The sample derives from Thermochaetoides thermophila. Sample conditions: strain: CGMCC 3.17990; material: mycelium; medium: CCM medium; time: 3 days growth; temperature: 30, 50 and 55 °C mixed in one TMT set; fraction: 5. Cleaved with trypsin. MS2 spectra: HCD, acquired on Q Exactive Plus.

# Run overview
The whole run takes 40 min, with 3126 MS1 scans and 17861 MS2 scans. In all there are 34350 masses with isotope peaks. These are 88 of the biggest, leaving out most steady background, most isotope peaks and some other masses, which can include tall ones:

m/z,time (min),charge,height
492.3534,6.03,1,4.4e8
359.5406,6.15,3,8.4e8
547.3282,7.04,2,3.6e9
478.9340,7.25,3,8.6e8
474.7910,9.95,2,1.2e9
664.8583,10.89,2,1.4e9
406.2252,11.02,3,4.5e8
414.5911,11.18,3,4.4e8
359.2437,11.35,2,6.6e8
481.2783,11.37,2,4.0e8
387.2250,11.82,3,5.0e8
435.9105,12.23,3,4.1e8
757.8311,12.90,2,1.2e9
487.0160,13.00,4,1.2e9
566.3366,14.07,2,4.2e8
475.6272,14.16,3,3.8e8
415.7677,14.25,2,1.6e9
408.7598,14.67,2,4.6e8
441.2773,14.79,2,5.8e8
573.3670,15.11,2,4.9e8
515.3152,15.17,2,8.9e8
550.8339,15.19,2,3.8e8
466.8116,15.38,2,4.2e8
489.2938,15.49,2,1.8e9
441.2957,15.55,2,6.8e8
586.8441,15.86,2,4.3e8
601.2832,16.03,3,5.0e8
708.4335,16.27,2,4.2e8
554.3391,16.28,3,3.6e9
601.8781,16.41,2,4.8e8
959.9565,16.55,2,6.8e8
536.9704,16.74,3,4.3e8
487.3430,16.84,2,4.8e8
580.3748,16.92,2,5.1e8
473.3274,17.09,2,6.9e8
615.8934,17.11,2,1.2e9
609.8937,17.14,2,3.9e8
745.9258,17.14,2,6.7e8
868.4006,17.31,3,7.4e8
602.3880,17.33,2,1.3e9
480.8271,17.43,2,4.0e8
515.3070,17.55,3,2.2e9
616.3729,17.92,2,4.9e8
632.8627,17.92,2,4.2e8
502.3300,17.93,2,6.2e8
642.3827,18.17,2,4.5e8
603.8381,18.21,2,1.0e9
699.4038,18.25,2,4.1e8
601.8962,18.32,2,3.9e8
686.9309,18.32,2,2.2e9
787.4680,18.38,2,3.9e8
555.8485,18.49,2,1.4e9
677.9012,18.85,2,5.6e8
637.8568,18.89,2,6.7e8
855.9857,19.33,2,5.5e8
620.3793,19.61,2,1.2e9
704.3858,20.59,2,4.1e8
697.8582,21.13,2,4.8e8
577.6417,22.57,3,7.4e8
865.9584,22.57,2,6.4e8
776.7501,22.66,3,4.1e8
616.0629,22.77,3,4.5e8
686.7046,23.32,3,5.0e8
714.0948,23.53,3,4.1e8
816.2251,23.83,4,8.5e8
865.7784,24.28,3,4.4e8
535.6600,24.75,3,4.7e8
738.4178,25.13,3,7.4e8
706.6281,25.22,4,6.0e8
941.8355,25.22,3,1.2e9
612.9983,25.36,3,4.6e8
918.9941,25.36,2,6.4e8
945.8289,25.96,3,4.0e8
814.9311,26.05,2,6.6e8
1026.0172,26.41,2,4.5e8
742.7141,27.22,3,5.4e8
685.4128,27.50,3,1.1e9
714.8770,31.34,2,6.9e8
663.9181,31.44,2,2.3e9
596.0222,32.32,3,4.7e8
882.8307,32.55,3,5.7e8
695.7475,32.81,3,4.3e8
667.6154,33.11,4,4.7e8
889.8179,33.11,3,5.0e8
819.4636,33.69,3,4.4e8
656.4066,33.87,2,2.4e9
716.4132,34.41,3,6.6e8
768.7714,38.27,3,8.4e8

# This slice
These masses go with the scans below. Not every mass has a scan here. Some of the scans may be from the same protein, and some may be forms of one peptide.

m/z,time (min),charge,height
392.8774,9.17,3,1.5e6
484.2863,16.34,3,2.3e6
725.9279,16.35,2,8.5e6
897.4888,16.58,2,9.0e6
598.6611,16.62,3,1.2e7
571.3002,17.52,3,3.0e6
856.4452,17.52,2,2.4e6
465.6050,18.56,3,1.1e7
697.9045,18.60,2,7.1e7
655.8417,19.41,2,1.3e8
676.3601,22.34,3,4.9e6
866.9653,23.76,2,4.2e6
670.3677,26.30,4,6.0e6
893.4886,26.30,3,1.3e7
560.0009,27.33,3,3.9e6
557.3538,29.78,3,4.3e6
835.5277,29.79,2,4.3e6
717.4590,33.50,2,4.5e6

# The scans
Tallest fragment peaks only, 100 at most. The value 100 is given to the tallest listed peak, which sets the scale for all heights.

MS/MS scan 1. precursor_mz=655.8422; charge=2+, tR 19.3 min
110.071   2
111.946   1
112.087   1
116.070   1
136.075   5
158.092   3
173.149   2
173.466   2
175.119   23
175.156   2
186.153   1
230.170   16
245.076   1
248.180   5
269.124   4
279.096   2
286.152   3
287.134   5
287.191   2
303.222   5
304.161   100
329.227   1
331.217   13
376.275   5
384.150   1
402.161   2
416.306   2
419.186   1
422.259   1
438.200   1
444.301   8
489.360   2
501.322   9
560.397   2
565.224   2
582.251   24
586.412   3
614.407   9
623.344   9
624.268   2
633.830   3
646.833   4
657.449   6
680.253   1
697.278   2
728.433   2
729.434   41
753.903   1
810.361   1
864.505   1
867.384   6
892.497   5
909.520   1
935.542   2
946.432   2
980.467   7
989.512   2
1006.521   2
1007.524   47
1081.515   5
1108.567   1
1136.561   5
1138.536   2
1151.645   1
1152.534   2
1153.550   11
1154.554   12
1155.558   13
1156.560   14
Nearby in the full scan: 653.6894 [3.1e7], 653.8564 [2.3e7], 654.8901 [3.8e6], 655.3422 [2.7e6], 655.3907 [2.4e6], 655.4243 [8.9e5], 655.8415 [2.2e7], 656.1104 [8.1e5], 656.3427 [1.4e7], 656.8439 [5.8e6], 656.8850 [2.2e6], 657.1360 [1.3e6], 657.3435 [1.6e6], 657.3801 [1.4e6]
Identified fragments: {"175.119": "y1 +R", "304.161": "y2 +E", "419.186": "y3 +D", "582.251": "y4 +Y", "697.278": "y5 +D", "810.361": "y6 +L", "867.384": "y7 +G", "980.467": "y8 +L", "331.217": "b1 +[TMT6plex]-T", "444.301": "b2 +L", "501.322": "b3 +G", "614.407": "b4 +L", "729.434": "b5 +D", "892.497": "b6 +Y", "1007.524": "b7 +D", "1136.561": "b8 +E", "158.092": "y1-17", "286.152": "y2-18", "287.134": "y2-17", "402.161": "y3-17", "565.224": "y4-17", "680.253": "y5-17", "989.512": "b7-18", "303.222": "a1", "416.306": "a2", "586.412": "a4", "864.505": "a6", "1108.567": "a8", "646.833": "parent-18^2+", "245.076": "internal-DE", "279.096": "internal-DY", "112.087": "imm R-17", "136.075": "imm Y", "230.170": "tag ion"}
Plausible peptides: {"[TMT6plex]-TLGLDYDER": 0.99}
From: Prohibitin (CTHT_0057460, G0SCJ5, Chaetomium thermophilum)

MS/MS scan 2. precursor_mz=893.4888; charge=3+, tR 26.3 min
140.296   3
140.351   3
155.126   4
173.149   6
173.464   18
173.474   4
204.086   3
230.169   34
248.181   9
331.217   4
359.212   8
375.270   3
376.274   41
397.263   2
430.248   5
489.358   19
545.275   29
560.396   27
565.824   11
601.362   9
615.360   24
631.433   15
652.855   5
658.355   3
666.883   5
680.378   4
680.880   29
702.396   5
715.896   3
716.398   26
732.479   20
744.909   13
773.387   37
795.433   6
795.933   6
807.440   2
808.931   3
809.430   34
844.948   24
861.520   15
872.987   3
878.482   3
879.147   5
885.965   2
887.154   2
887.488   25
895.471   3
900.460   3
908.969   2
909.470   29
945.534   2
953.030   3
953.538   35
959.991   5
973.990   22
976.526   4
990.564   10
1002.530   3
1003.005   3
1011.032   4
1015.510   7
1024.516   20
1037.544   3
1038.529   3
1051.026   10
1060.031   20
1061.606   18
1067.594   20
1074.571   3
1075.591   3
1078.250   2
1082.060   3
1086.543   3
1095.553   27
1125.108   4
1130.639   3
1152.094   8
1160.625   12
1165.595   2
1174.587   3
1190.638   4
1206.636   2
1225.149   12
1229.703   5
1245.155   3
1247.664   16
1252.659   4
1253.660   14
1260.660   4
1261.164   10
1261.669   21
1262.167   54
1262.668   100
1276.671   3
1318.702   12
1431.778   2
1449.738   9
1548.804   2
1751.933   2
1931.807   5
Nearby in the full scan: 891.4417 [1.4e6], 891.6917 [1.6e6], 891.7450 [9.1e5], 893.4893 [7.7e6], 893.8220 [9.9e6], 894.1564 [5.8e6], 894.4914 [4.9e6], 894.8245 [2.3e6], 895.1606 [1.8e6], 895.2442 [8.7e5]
Identified fragments: {"376.274": "y1 +K[TMT6plex]", "489.358": "y2 +I", "560.396": "y3 +A", "631.433": "y4 +A", "732.479": "y5 +T", "861.520": "y6 +E", "990.564": "y7 +E", "1061.606": "y8 +A", "1190.638": "y9 +E", "1247.664": "y10 +G", "1318.702": "y11 +A", "1449.738": "y12 +M", "1548.804": "y13 +V", "953.538": "y14^2+ +K[TMT6plex]", "1067.594": "y16^2+ +LD", "1125.108": "y17^2+ +D", "1160.625": "y18^2+ +A", "359.212": "b1 +[TMT6plex]-E", "430.248": "b2 +A", "545.275": "b3 +D", "658.355": "b4 +L", "773.387": "b5 +D", "1130.639": "b6 +K[TMT6plex]", "565.824": "b6^2+", "1229.703": "b7 +V", "615.360": "b7^2+", "680.880": "b8^2+ +M", "1431.778": "b9 +A", "716.398": "b9^2+", "744.909": "b10^2+ +G", "809.430": "b11^2+ +E", "844.948": "b12^2+ +A", "909.470": "b13^2+ +E", "973.990": "b14^2+ +E", "1024.516": "b15^2+ +T", "1060.031": "b16^2+ +A", "1095.553": "b17^2+ +A", "1152.094": "b18^2+ +I", "1002.530": "y15-17^2+", "900.460": "b13-18^2+", "1015.510": "b15-18^2+", "1051.026": "b16-18^2+", "1086.543": "b17-18^2+", "331.217": "a1", "887.488": "parent-18^3+", "230.169": "tag ion"}
Plausible peptides: {"[TMT6plex]-EADLDK[TMT6plex]VMAGEAEETAAIK[TMT6plex]": 0.99}
From: 2-nitropropane dioxygenase-like protein (CTHT_0038630, G0S8M6, Chaetomium thermophilum)

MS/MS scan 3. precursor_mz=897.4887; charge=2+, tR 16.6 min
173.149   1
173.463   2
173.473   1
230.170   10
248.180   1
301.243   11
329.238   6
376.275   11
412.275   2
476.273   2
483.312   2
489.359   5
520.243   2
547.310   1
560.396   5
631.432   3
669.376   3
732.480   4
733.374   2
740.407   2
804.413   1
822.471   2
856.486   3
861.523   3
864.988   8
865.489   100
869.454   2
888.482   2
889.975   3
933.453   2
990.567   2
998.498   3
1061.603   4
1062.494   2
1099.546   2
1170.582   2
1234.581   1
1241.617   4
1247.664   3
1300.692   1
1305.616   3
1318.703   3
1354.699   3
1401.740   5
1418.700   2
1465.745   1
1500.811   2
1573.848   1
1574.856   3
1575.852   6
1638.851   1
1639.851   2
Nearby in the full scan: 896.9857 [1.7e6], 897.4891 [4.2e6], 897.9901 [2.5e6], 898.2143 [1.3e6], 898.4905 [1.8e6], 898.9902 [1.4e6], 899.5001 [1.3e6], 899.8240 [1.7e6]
Relative to scan 2, this peptide measures about 884.48 Da lighter. Recurring here: that scan's y3, y4, y5, y6, y7, y8, y10 and y11. Moved by the same mass: scan 2's b9 to 547.310 (b3 here).
Identified fragments: {"376.275": "y1 +K[TMT6plex]", "489.359": "y2 +I", "560.396": "y3 +A", "631.432": "y4 +A", "732.480": "y5 +T", "861.523": "y6 +E", "990.567": "y7 +E", "1061.603": "y8 +A", "1247.664": "y10 +GE", "1318.703": "y11 +A", "1465.745": "y12 +M[Oxidation]", "329.238": "b1 +[TMT6plex]-V", "476.273": "b2 +M[Oxidation]", "547.310": "b3 +A", "733.374": "b5 +GE", "804.413": "b6 +A", "933.453": "b7 +E", "1062.494": "b8 +E", "1234.581": "b10 +TA", "1305.616": "b11 +A", "1418.700": "b12 +I", "1300.692": "y11-18", "1401.740": "y12-64", "412.275": "b2-64", "483.312": "b3-64", "669.376": "b5-64", "740.407": "b6-64", "869.454": "b7-64", "998.498": "b8-64", "1099.546": "b9-64", "1170.582": "b10-64", "1241.617": "b11-64", "1354.699": "b12-64", "301.243": "a1", "865.489": "parent-64^2+", "888.482": "parent-18^2+", "230.170": "tag ion"}
Plausible peptides: {"[TMT6plex]-VM[Oxidation]AGEAEETAAIK[TMT6plex]": 0.99}
From: 2-nitropropane dioxygenase-like protein (CTHT_0038630, G0S8M6, Chaetomium thermophilum)

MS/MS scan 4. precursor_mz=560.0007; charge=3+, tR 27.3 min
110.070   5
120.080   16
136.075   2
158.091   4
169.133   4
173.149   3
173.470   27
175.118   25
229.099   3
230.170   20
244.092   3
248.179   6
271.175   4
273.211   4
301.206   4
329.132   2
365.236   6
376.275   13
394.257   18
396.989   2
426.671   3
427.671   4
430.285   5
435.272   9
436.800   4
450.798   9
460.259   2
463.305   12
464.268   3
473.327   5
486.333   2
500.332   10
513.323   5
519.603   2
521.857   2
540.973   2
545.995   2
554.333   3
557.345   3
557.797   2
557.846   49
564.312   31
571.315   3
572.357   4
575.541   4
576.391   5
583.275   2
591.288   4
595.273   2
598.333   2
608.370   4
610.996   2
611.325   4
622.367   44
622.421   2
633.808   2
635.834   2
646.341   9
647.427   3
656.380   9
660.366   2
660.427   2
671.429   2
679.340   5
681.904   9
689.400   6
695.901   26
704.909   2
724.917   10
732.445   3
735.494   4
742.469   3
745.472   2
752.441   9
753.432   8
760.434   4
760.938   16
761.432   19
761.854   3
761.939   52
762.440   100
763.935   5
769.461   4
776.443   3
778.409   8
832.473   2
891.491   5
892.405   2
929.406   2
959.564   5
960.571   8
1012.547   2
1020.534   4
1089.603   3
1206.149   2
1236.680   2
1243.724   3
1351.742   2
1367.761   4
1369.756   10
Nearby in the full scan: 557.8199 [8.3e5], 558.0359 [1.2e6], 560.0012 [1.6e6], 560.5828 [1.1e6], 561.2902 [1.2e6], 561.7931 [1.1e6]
Identified fragments: {"175.118": "y1 +R", "435.272": "y3 +FI", "564.312": "y4 +E", "679.340": "y5 +D", "778.409": "y6 +V", "891.491": "y7 +I", "1020.534": "y8 +E", "689.400": "y9^2+ +K[TMT6plex]", "301.206": "b1 +[TMT6plex]-A", "394.257": "b3^2+ +K[TMT6plex]E", "450.798": "b4^2+ +I", "500.332": "b5^2+ +V", "557.846": "b6^2+ +D", "1243.724": "b7 +E", "622.367": "b7^2+", "695.901": "b8^2+ +F", "752.441": "b9^2+ +I", "158.091": "y1-17", "271.175": "y2-17", "273.211": "a1", "120.080": "imm F", "230.170": "tag ion"}
Plausible peptides: {"[TMT6plex]-AK[TMT6plex]EIVDEFIR": 0.99}
From: 2-nitropropane dioxygenase-like protein (CTHT_0038630, G0S8M6, Chaetomium thermophilum)

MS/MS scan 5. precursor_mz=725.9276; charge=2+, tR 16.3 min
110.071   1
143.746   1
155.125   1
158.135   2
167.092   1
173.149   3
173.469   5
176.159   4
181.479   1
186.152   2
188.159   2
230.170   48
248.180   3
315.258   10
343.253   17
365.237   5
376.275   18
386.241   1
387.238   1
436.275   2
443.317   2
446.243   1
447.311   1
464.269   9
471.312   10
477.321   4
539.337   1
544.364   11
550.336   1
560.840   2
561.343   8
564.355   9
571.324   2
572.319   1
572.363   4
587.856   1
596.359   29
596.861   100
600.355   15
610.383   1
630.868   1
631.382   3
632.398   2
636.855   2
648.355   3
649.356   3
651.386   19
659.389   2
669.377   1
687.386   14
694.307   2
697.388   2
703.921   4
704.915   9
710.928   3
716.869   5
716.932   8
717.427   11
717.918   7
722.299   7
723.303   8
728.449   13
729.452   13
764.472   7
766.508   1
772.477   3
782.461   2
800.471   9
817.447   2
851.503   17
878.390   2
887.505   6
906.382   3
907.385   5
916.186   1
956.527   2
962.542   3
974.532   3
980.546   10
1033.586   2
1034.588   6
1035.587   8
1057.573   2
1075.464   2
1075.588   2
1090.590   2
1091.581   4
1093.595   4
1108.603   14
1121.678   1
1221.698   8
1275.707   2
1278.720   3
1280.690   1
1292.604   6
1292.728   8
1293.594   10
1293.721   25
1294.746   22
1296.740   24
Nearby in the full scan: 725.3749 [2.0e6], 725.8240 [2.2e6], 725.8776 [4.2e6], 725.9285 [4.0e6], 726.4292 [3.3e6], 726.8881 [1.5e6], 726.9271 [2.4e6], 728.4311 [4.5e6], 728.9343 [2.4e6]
Identified fragments: {"376.275": "y1 +K[TMT6plex]", "477.321": "y2 +T", "564.355": "y3 +S", "651.386": "y4 +S", "764.472": "y5 +I", "851.503": "y6 +S", "980.546": "y7 +E", "1108.603": "y8 +Q", "343.253": "b1 +[TMT6plex]-L", "471.312": "b2 +Q", "600.355": "b3 +E", "687.386": "b4 +S", "800.471": "b5 +I", "887.505": "b6 +S", "974.532": "b7 +S", "1075.588": "b8 +T", "962.542": "y7-18", "1090.590": "y8-18", "1091.581": "y8-17", "669.377": "b4-18", "782.461": "b5-18", "956.527": "b7-18", "1057.573": "b8-18", "315.258": "a1", "443.317": "a2", "572.363": "a3", "659.389": "a4", "772.477": "a5", "230.170": "tag ion"}
Plausible peptides: {"[TMT6plex]-LQESISSTK[TMT6plex]": 0.99}
From: Putative aryl-alcohol protein (CTHT_0046570, G0S9N9, Chaetomium thermophilum)

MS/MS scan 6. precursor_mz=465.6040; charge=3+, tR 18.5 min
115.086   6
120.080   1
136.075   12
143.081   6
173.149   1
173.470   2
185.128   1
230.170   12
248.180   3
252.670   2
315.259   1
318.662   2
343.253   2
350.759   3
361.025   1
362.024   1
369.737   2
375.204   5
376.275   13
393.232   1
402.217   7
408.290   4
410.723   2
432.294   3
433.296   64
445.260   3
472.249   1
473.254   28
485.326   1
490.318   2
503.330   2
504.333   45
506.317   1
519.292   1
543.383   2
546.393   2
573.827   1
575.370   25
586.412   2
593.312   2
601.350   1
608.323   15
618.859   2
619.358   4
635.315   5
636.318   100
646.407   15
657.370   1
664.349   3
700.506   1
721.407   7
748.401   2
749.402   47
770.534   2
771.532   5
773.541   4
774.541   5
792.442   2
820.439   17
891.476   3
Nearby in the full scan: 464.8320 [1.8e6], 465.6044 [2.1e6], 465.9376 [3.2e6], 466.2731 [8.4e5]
Identified fragments: {"376.275": "y1 +K[TMT6plex]", "433.296": "y2 +G", "504.333": "y3 +A", "252.670": "y3^2+", "575.370": "y4 +A", "646.407": "y5 +A", "402.217": "b2 +[TMT6plex]-GD", "473.254": "b3 +A", "636.318": "b4 +Y", "749.402": "b5 +L", "820.439": "b6 +A", "891.476": "b7 +A", "445.260": "a3", "608.323": "a4", "721.407": "a5", "792.442": "a6", "115.086": "internal-AA-28", "143.081": "internal-AA", "185.128": "internal-LA", "136.075": "imm Y", "230.170": "tag ion"}
Plausible peptides: {"[TMT6plex]-GDAYLAAAGK[TMT6plex]": 0.99}
From: 2-nitropropane dioxygenase-like protein (CTHT_0038630, G0S8M6, Chaetomium thermophilum)

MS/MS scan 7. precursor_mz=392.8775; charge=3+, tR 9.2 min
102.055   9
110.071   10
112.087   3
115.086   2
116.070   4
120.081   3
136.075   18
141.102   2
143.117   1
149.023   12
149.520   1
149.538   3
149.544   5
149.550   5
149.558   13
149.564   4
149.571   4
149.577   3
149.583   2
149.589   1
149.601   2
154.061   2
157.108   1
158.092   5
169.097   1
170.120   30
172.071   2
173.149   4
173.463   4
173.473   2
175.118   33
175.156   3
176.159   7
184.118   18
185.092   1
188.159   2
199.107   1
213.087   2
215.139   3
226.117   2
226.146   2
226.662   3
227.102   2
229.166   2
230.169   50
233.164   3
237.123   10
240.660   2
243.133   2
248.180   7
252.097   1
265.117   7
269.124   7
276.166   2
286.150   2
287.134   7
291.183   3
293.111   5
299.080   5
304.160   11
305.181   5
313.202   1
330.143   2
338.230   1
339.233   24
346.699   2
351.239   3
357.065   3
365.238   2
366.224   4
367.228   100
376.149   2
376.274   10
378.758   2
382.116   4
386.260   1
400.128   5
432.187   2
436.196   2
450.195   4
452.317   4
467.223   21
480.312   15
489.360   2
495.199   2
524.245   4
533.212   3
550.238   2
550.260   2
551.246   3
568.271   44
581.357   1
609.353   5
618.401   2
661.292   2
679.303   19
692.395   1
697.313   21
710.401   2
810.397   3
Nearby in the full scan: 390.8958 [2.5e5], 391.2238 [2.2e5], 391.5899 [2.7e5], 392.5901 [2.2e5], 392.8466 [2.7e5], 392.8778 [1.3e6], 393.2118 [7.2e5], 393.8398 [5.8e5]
Identified fragments: {"175.118": "y1 +R", "304.160": "y2 +E", "467.223": "y3 +Y", "568.271": "y4 +T", "697.313": "y5 +E", "810.397": "y6 +L", "367.228": "b1 +[TMT6plex]-H", "184.118": "b1^2+", "480.312": "b2 +L", "240.660": "b2^2+", "609.353": "b3 +E", "305.181": "b3^2+", "710.401": "b4 +T", "157.108": "y1-18", "158.092": "y1-17", "286.150": "y2-18", "287.134": "y2-17", "450.195": "y3-17", "550.260": "y4-18", "551.246": "y4-17", "679.303": "y5-18", "692.395": "b4-18", "346.699": "b4-18^2+", "339.233": "a1", "452.317": "a2", "581.357": "a3", "215.139": "internal-LE-28", "237.123": "internal-TY-28", "243.133": "internal-LE", "265.117": "internal-TY", "293.111": "internal-YE", "102.055": "imm E", "110.071": "imm H", "112.087": "imm R-17", "136.075": "imm Y", "230.169": "tag ion"}
Plausible peptides: {"[TMT6plex]-HLETYER": 0.99}
From: Zn(2)-C6 fungal-type domain-containing protein (CTHT_0038840, G0S3U0, Chaetomium thermophilum)

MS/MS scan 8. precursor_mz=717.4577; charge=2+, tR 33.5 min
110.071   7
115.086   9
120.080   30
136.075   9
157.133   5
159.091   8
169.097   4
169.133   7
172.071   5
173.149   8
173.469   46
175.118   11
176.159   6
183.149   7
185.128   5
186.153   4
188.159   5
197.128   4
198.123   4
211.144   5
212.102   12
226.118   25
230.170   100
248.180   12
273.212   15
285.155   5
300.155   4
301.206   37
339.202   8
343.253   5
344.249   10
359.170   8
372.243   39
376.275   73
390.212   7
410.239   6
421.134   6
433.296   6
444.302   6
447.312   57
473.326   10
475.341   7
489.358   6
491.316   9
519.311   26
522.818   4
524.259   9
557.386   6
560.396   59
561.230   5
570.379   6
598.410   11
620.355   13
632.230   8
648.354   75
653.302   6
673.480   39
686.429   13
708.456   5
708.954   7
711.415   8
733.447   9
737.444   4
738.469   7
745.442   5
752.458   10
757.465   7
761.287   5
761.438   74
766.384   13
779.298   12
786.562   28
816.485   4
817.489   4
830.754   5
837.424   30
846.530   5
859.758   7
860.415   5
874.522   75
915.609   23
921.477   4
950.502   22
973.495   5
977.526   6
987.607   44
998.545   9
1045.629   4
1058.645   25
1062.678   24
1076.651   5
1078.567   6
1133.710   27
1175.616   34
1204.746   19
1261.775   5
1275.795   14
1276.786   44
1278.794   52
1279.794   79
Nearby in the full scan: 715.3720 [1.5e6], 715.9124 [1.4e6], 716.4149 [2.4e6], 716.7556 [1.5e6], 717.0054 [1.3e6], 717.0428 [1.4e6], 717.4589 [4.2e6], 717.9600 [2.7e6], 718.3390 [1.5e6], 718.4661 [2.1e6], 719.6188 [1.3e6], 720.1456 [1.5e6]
Identified fragments: {"376.275": "y1 +K[TMT6plex]", "447.312": "y2 +A", "560.396": "y3 +L", "673.480": "y4 +L", "786.562": "y5 +L", "915.609": "y6 +E", "1062.678": "y7 +F", "1133.710": "y8 +A", "301.206": "b1 +[TMT6plex]-A", "372.243": "b2 +A", "519.311": "b3 +F", "648.354": "b4 +E", "761.438": "b5 +L", "874.522": "b6 +L", "987.607": "b7 +L", "1058.645": "b8 +A", "273.212": "a1", "344.249": "a2", "491.316": "a3", "620.355": "a4", "733.447": "a5", "846.530": "a6", "708.456": "parent-18^2+", "157.133": "internal-LA-28", "185.128": "internal-LA", "120.080": "imm F", "230.170": "tag ion", "708.954": "parent-18^2+ isotope"}
Plausible peptides: {"[TMT6plex]-AAFELLLAK[TMT6plex]": 0.99}
From: Protein kinase domain-containing protein (CTHT_0023500, G0S4T9, Chaetomium thermophilum)

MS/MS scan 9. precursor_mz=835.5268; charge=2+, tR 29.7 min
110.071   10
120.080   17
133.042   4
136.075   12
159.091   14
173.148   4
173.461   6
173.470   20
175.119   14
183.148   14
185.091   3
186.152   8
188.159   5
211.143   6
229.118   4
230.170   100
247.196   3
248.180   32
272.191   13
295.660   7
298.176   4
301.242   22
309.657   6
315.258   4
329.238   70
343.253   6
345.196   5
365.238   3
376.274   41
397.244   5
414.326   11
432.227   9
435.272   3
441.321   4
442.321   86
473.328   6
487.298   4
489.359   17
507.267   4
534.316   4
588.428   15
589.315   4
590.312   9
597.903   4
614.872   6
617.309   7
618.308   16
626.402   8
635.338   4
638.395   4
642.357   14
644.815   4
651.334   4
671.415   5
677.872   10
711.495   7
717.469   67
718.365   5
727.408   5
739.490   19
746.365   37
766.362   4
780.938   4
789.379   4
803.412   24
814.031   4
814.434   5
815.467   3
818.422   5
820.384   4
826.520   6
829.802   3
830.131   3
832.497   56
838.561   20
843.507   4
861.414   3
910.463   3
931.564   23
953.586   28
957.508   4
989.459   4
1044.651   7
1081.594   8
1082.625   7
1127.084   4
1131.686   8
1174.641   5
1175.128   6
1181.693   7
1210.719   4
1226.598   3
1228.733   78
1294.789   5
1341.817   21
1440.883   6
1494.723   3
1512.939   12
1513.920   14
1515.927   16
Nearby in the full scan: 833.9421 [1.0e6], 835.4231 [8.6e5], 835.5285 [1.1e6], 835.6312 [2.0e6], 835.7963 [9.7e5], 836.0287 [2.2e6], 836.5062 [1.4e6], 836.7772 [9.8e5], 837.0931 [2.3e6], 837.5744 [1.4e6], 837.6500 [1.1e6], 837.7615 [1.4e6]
Identified fragments: {"376.274": "y1 +K[TMT6plex]", "489.359": "y2 +L", "588.428": "y3 +V", "717.469": "y4 +E", "832.497": "y5 +N[Deamidated]", "931.564": "y6 +V", "1044.651": "y7 +I", "1131.686": "y8 +S", "1228.733": "y9 +P", "614.872": "y9^2+", "1341.817": "y10 +L", "671.415": "y10^2+", "329.238": "b1 +[TMT6plex]-V", "442.321": "b2 +L", "626.402": "b4 +PS", "739.490": "b5 +I", "838.561": "b6 +V", "953.586": "b7 +N[Deamidated]", "1082.625": "b8 +E", "1181.693": "b9 +V", "1294.789": "b10 +L", "815.467": "y5-17", "1210.719": "y9-18", "301.242": "a1", "414.326": "a2", "711.495": "a5", "826.520": "parent-18^2+", "183.148": "internal-LP-28", "185.091": "internal-PS", "211.143": "internal-LP", "229.118": "internal-EV", "298.176": "internal-LPS", "397.244": "internal-PSIV", "230.170": "tag ion"}
Plausible peptides: {"[TMT6plex]-VLPSIVN[Deamidated]EVLK[TMT6plex]": 0.99}
From: Prohibitin (CTHT_0057460, G0SCJ5, Chaetomium thermophilum)

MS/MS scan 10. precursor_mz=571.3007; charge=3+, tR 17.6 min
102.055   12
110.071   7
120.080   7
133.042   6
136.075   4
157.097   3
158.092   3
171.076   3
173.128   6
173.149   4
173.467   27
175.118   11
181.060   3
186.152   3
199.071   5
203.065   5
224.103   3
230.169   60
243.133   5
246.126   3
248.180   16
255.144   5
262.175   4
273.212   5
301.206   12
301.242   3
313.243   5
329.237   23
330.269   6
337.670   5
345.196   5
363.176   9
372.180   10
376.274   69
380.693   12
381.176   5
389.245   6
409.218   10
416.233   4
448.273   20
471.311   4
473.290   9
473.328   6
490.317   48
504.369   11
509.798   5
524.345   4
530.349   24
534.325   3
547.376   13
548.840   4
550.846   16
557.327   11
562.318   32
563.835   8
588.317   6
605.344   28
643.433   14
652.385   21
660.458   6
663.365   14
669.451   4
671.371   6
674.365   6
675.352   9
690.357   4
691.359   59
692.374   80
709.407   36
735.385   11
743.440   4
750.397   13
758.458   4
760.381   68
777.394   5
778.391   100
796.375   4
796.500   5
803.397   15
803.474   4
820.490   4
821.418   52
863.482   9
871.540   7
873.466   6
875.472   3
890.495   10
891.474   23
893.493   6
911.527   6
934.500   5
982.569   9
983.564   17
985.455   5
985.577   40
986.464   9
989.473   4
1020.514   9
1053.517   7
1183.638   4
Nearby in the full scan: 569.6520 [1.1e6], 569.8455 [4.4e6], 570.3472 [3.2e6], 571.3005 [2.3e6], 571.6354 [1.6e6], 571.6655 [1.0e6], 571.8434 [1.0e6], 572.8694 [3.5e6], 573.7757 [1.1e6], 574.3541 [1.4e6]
Identified fragments: {"376.274": "y1 +K[TMT6plex]", "490.317": "y2 +N", "605.344": "y3 +D", "692.374": "y4 +S", "821.418": "y5 +E", "934.500": "y6 +I", "301.206": "b1 +[TMT6plex]-A", "448.273": "b2 +F", "562.318": "b3 +N", "691.359": "b4 +E", "778.391": "b5 +S", "891.474": "b6 +I", "1020.514": "b7 +E", "473.290": "y2-17", "588.317": "y3-17", "674.365": "y4-18", "675.352": "y4-17", "760.381": "b5-18", "873.466": "b6-18", "273.212": "a1", "534.325": "a3", "663.365": "a4", "750.397": "a5", "863.482": "a6", "203.065": "internal-SD", "243.133": "internal-IE", "102.055": "imm E", "120.080": "imm F", "230.169": "tag ion"}
Plausible peptides: {"[TMT6plex]-AFNESIESDNK[TMT6plex]": 0.99}
From: Protein kinase domain-containing protein (CTHT_0023500, G0S4T9, Chaetomium thermophilum)

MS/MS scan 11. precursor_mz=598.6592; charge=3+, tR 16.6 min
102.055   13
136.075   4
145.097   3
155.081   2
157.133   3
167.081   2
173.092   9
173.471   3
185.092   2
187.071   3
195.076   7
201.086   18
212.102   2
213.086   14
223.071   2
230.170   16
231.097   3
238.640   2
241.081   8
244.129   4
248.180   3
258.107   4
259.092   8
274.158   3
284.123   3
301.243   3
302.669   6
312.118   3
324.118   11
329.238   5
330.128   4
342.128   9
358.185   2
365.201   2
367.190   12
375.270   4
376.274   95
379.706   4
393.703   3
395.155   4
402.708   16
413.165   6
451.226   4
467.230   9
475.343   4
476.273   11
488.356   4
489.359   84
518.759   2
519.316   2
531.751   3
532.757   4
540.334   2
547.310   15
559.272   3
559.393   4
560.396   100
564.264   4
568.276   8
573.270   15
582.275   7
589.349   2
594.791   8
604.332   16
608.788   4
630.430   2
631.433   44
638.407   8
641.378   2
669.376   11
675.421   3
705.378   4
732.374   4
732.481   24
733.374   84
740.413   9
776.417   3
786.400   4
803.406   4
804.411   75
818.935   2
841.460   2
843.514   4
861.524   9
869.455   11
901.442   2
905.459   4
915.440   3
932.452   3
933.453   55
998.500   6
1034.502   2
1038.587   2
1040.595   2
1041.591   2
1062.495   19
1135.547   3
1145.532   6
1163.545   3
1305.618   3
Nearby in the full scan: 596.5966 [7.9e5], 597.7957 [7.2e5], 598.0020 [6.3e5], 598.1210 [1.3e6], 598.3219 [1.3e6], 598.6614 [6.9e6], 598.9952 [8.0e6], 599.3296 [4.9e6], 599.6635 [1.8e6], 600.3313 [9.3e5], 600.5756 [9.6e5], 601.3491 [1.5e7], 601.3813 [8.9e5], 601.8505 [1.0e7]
The same neutral mass as scan 3, at another charge and at about the same time. Shared peaks include that scan's b8, b11, y1, y2, y3, y4, y5 and y6.
Identified fragments: {"376.274": "y1 +K[TMT6plex]", "489.359": "y2 +I", "560.396": "y3 +A", "631.433": "y4 +A", "732.481": "y5 +T", "861.524": "y6 +E", "329.238": "b1 +[TMT6plex]-V", "476.273": "b2 +M[Oxidation]", "547.310": "b3 +A", "604.332": "b4 +G", "733.374": "b5 +E", "804.411": "b6 +A", "933.453": "b7 +E", "1062.495": "b8 +E", "1163.545": "b9 +T", "1305.618": "b11 +AA", "843.514": "y6-18", "540.334": "b4-64", "669.376": "b5-64", "740.413": "b6-64", "786.400": "b6-18", "869.455": "b7-64", "915.440": "b7-18", "998.500": "b8-64", "1145.532": "b9-18", "301.243": "a1", "519.316": "a3", "705.378": "a5", "776.417": "a6", "905.459": "a7", "1034.502": "a8", "1135.547": "a9", "145.097": "internal-TA-28", "155.081": "internal-TA-18", "173.092": "internal-TA", "187.071": "internal-GE", "201.086": "internal-EA", "213.086": "internal-ET-18", "231.097": "internal-ET", "241.081": "internal-EE-18", "244.129": "internal-TAA", "258.107": "internal-AGE", "259.092": "internal-EE", "312.118": "internal-EAE-18", "330.128": "internal-EAE", "102.055": "imm E", "230.170": "tag ion"}
Plausible peptides: {"[TMT6plex]-VM[Oxidation]AGEAEETAAIK[TMT6plex]": 0.99}
From: 2-nitropropane dioxygenase-like protein (CTHT_0038630, G0S8M6, Chaetomium thermophilum)

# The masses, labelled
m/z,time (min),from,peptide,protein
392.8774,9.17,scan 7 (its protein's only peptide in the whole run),[TMT6plex]-HLETYER,Zn(2)-C6 fungal-type domain-containing protein (G0S3U0) (rests on one peptide)
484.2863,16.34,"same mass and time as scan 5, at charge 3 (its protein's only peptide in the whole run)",[TMT6plex]-LQESISSTK[TMT6plex],Putative aryl-alcohol protein (G0S9N9) (rests on one peptide)
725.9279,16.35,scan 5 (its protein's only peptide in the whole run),[TMT6plex]-LQESISSTK[TMT6plex],Putative aryl-alcohol protein (G0S9N9) (rests on one peptide)
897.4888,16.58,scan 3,[TMT6plex]-VM[Oxidation]AGEAEETAAIK[TMT6plex],2-nitropropane dioxygenase-like protein (G0S8M6)
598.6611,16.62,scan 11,[TMT6plex]-VM[Oxidation]AGEAEETAAIK[TMT6plex],2-nitropropane dioxygenase-like protein (G0S8M6)
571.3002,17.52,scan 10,[TMT6plex]-AFNESIESDNK[TMT6plex],Protein kinase domain-containing protein (G0S4T9)
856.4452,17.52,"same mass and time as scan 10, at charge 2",[TMT6plex]-AFNESIESDNK[TMT6plex],Protein kinase domain-containing protein (G0S4T9)
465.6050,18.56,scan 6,[TMT6plex]-GDAYLAAAGK[TMT6plex],2-nitropropane dioxygenase-like protein (G0S8M6)
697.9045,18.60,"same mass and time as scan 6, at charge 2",[TMT6plex]-GDAYLAAAGK[TMT6plex],2-nitropropane dioxygenase-like protein (G0S8M6)
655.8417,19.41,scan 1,[TMT6plex]-TLGLDYDER,Prohibitin (G0SCJ5)
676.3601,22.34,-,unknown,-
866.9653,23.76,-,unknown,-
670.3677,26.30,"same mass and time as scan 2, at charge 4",[TMT6plex]-EADLDK[TMT6plex]VMAGEAEETAAIK[TMT6plex],2-nitropropane dioxygenase-like protein (G0S8M6)
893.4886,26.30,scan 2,[TMT6plex]-EADLDK[TMT6plex]VMAGEAEETAAIK[TMT6plex],2-nitropropane dioxygenase-like protein (G0S8M6)
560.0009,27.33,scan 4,[TMT6plex]-AK[TMT6plex]EIVDEFIR,2-nitropropane dioxygenase-like protein (G0S8M6)
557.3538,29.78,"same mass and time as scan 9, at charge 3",[TMT6plex]-VLPSIVN[Deamidated]EVLK[TMT6plex],Prohibitin (G0SCJ5)
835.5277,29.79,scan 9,[TMT6plex]-VLPSIVN[Deamidated]EVLK[TMT6plex],Prohibitin (G0SCJ5)
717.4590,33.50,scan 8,[TMT6plex]-AAFELLLAK[TMT6plex],Protein kinase domain-containing protein (G0S4T9)

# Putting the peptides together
- Scans 1 and 9: 2 peptides of Prohibitin (CTHT_0057460, G0SCJ5, Chaetomium thermophilum). These scans cover residues 141-160 of its 308 residues.
- Scans 2, 3, 4, 6 and 11: 4 peptides of 2-nitropropane dioxygenase-like protein (CTHT_0038630, G0S8M6, Chaetomium thermophilum). These scans cover residues 294-312, 352-361 and 370-379 of its 382 residues.
- Scans 8 and 10: 2 peptides of Protein kinase domain-containing protein (CTHT_0023500, G0S4T9, Chaetomium thermophilum). These scans cover residues 170-178 and 264-274 of its 622 residues.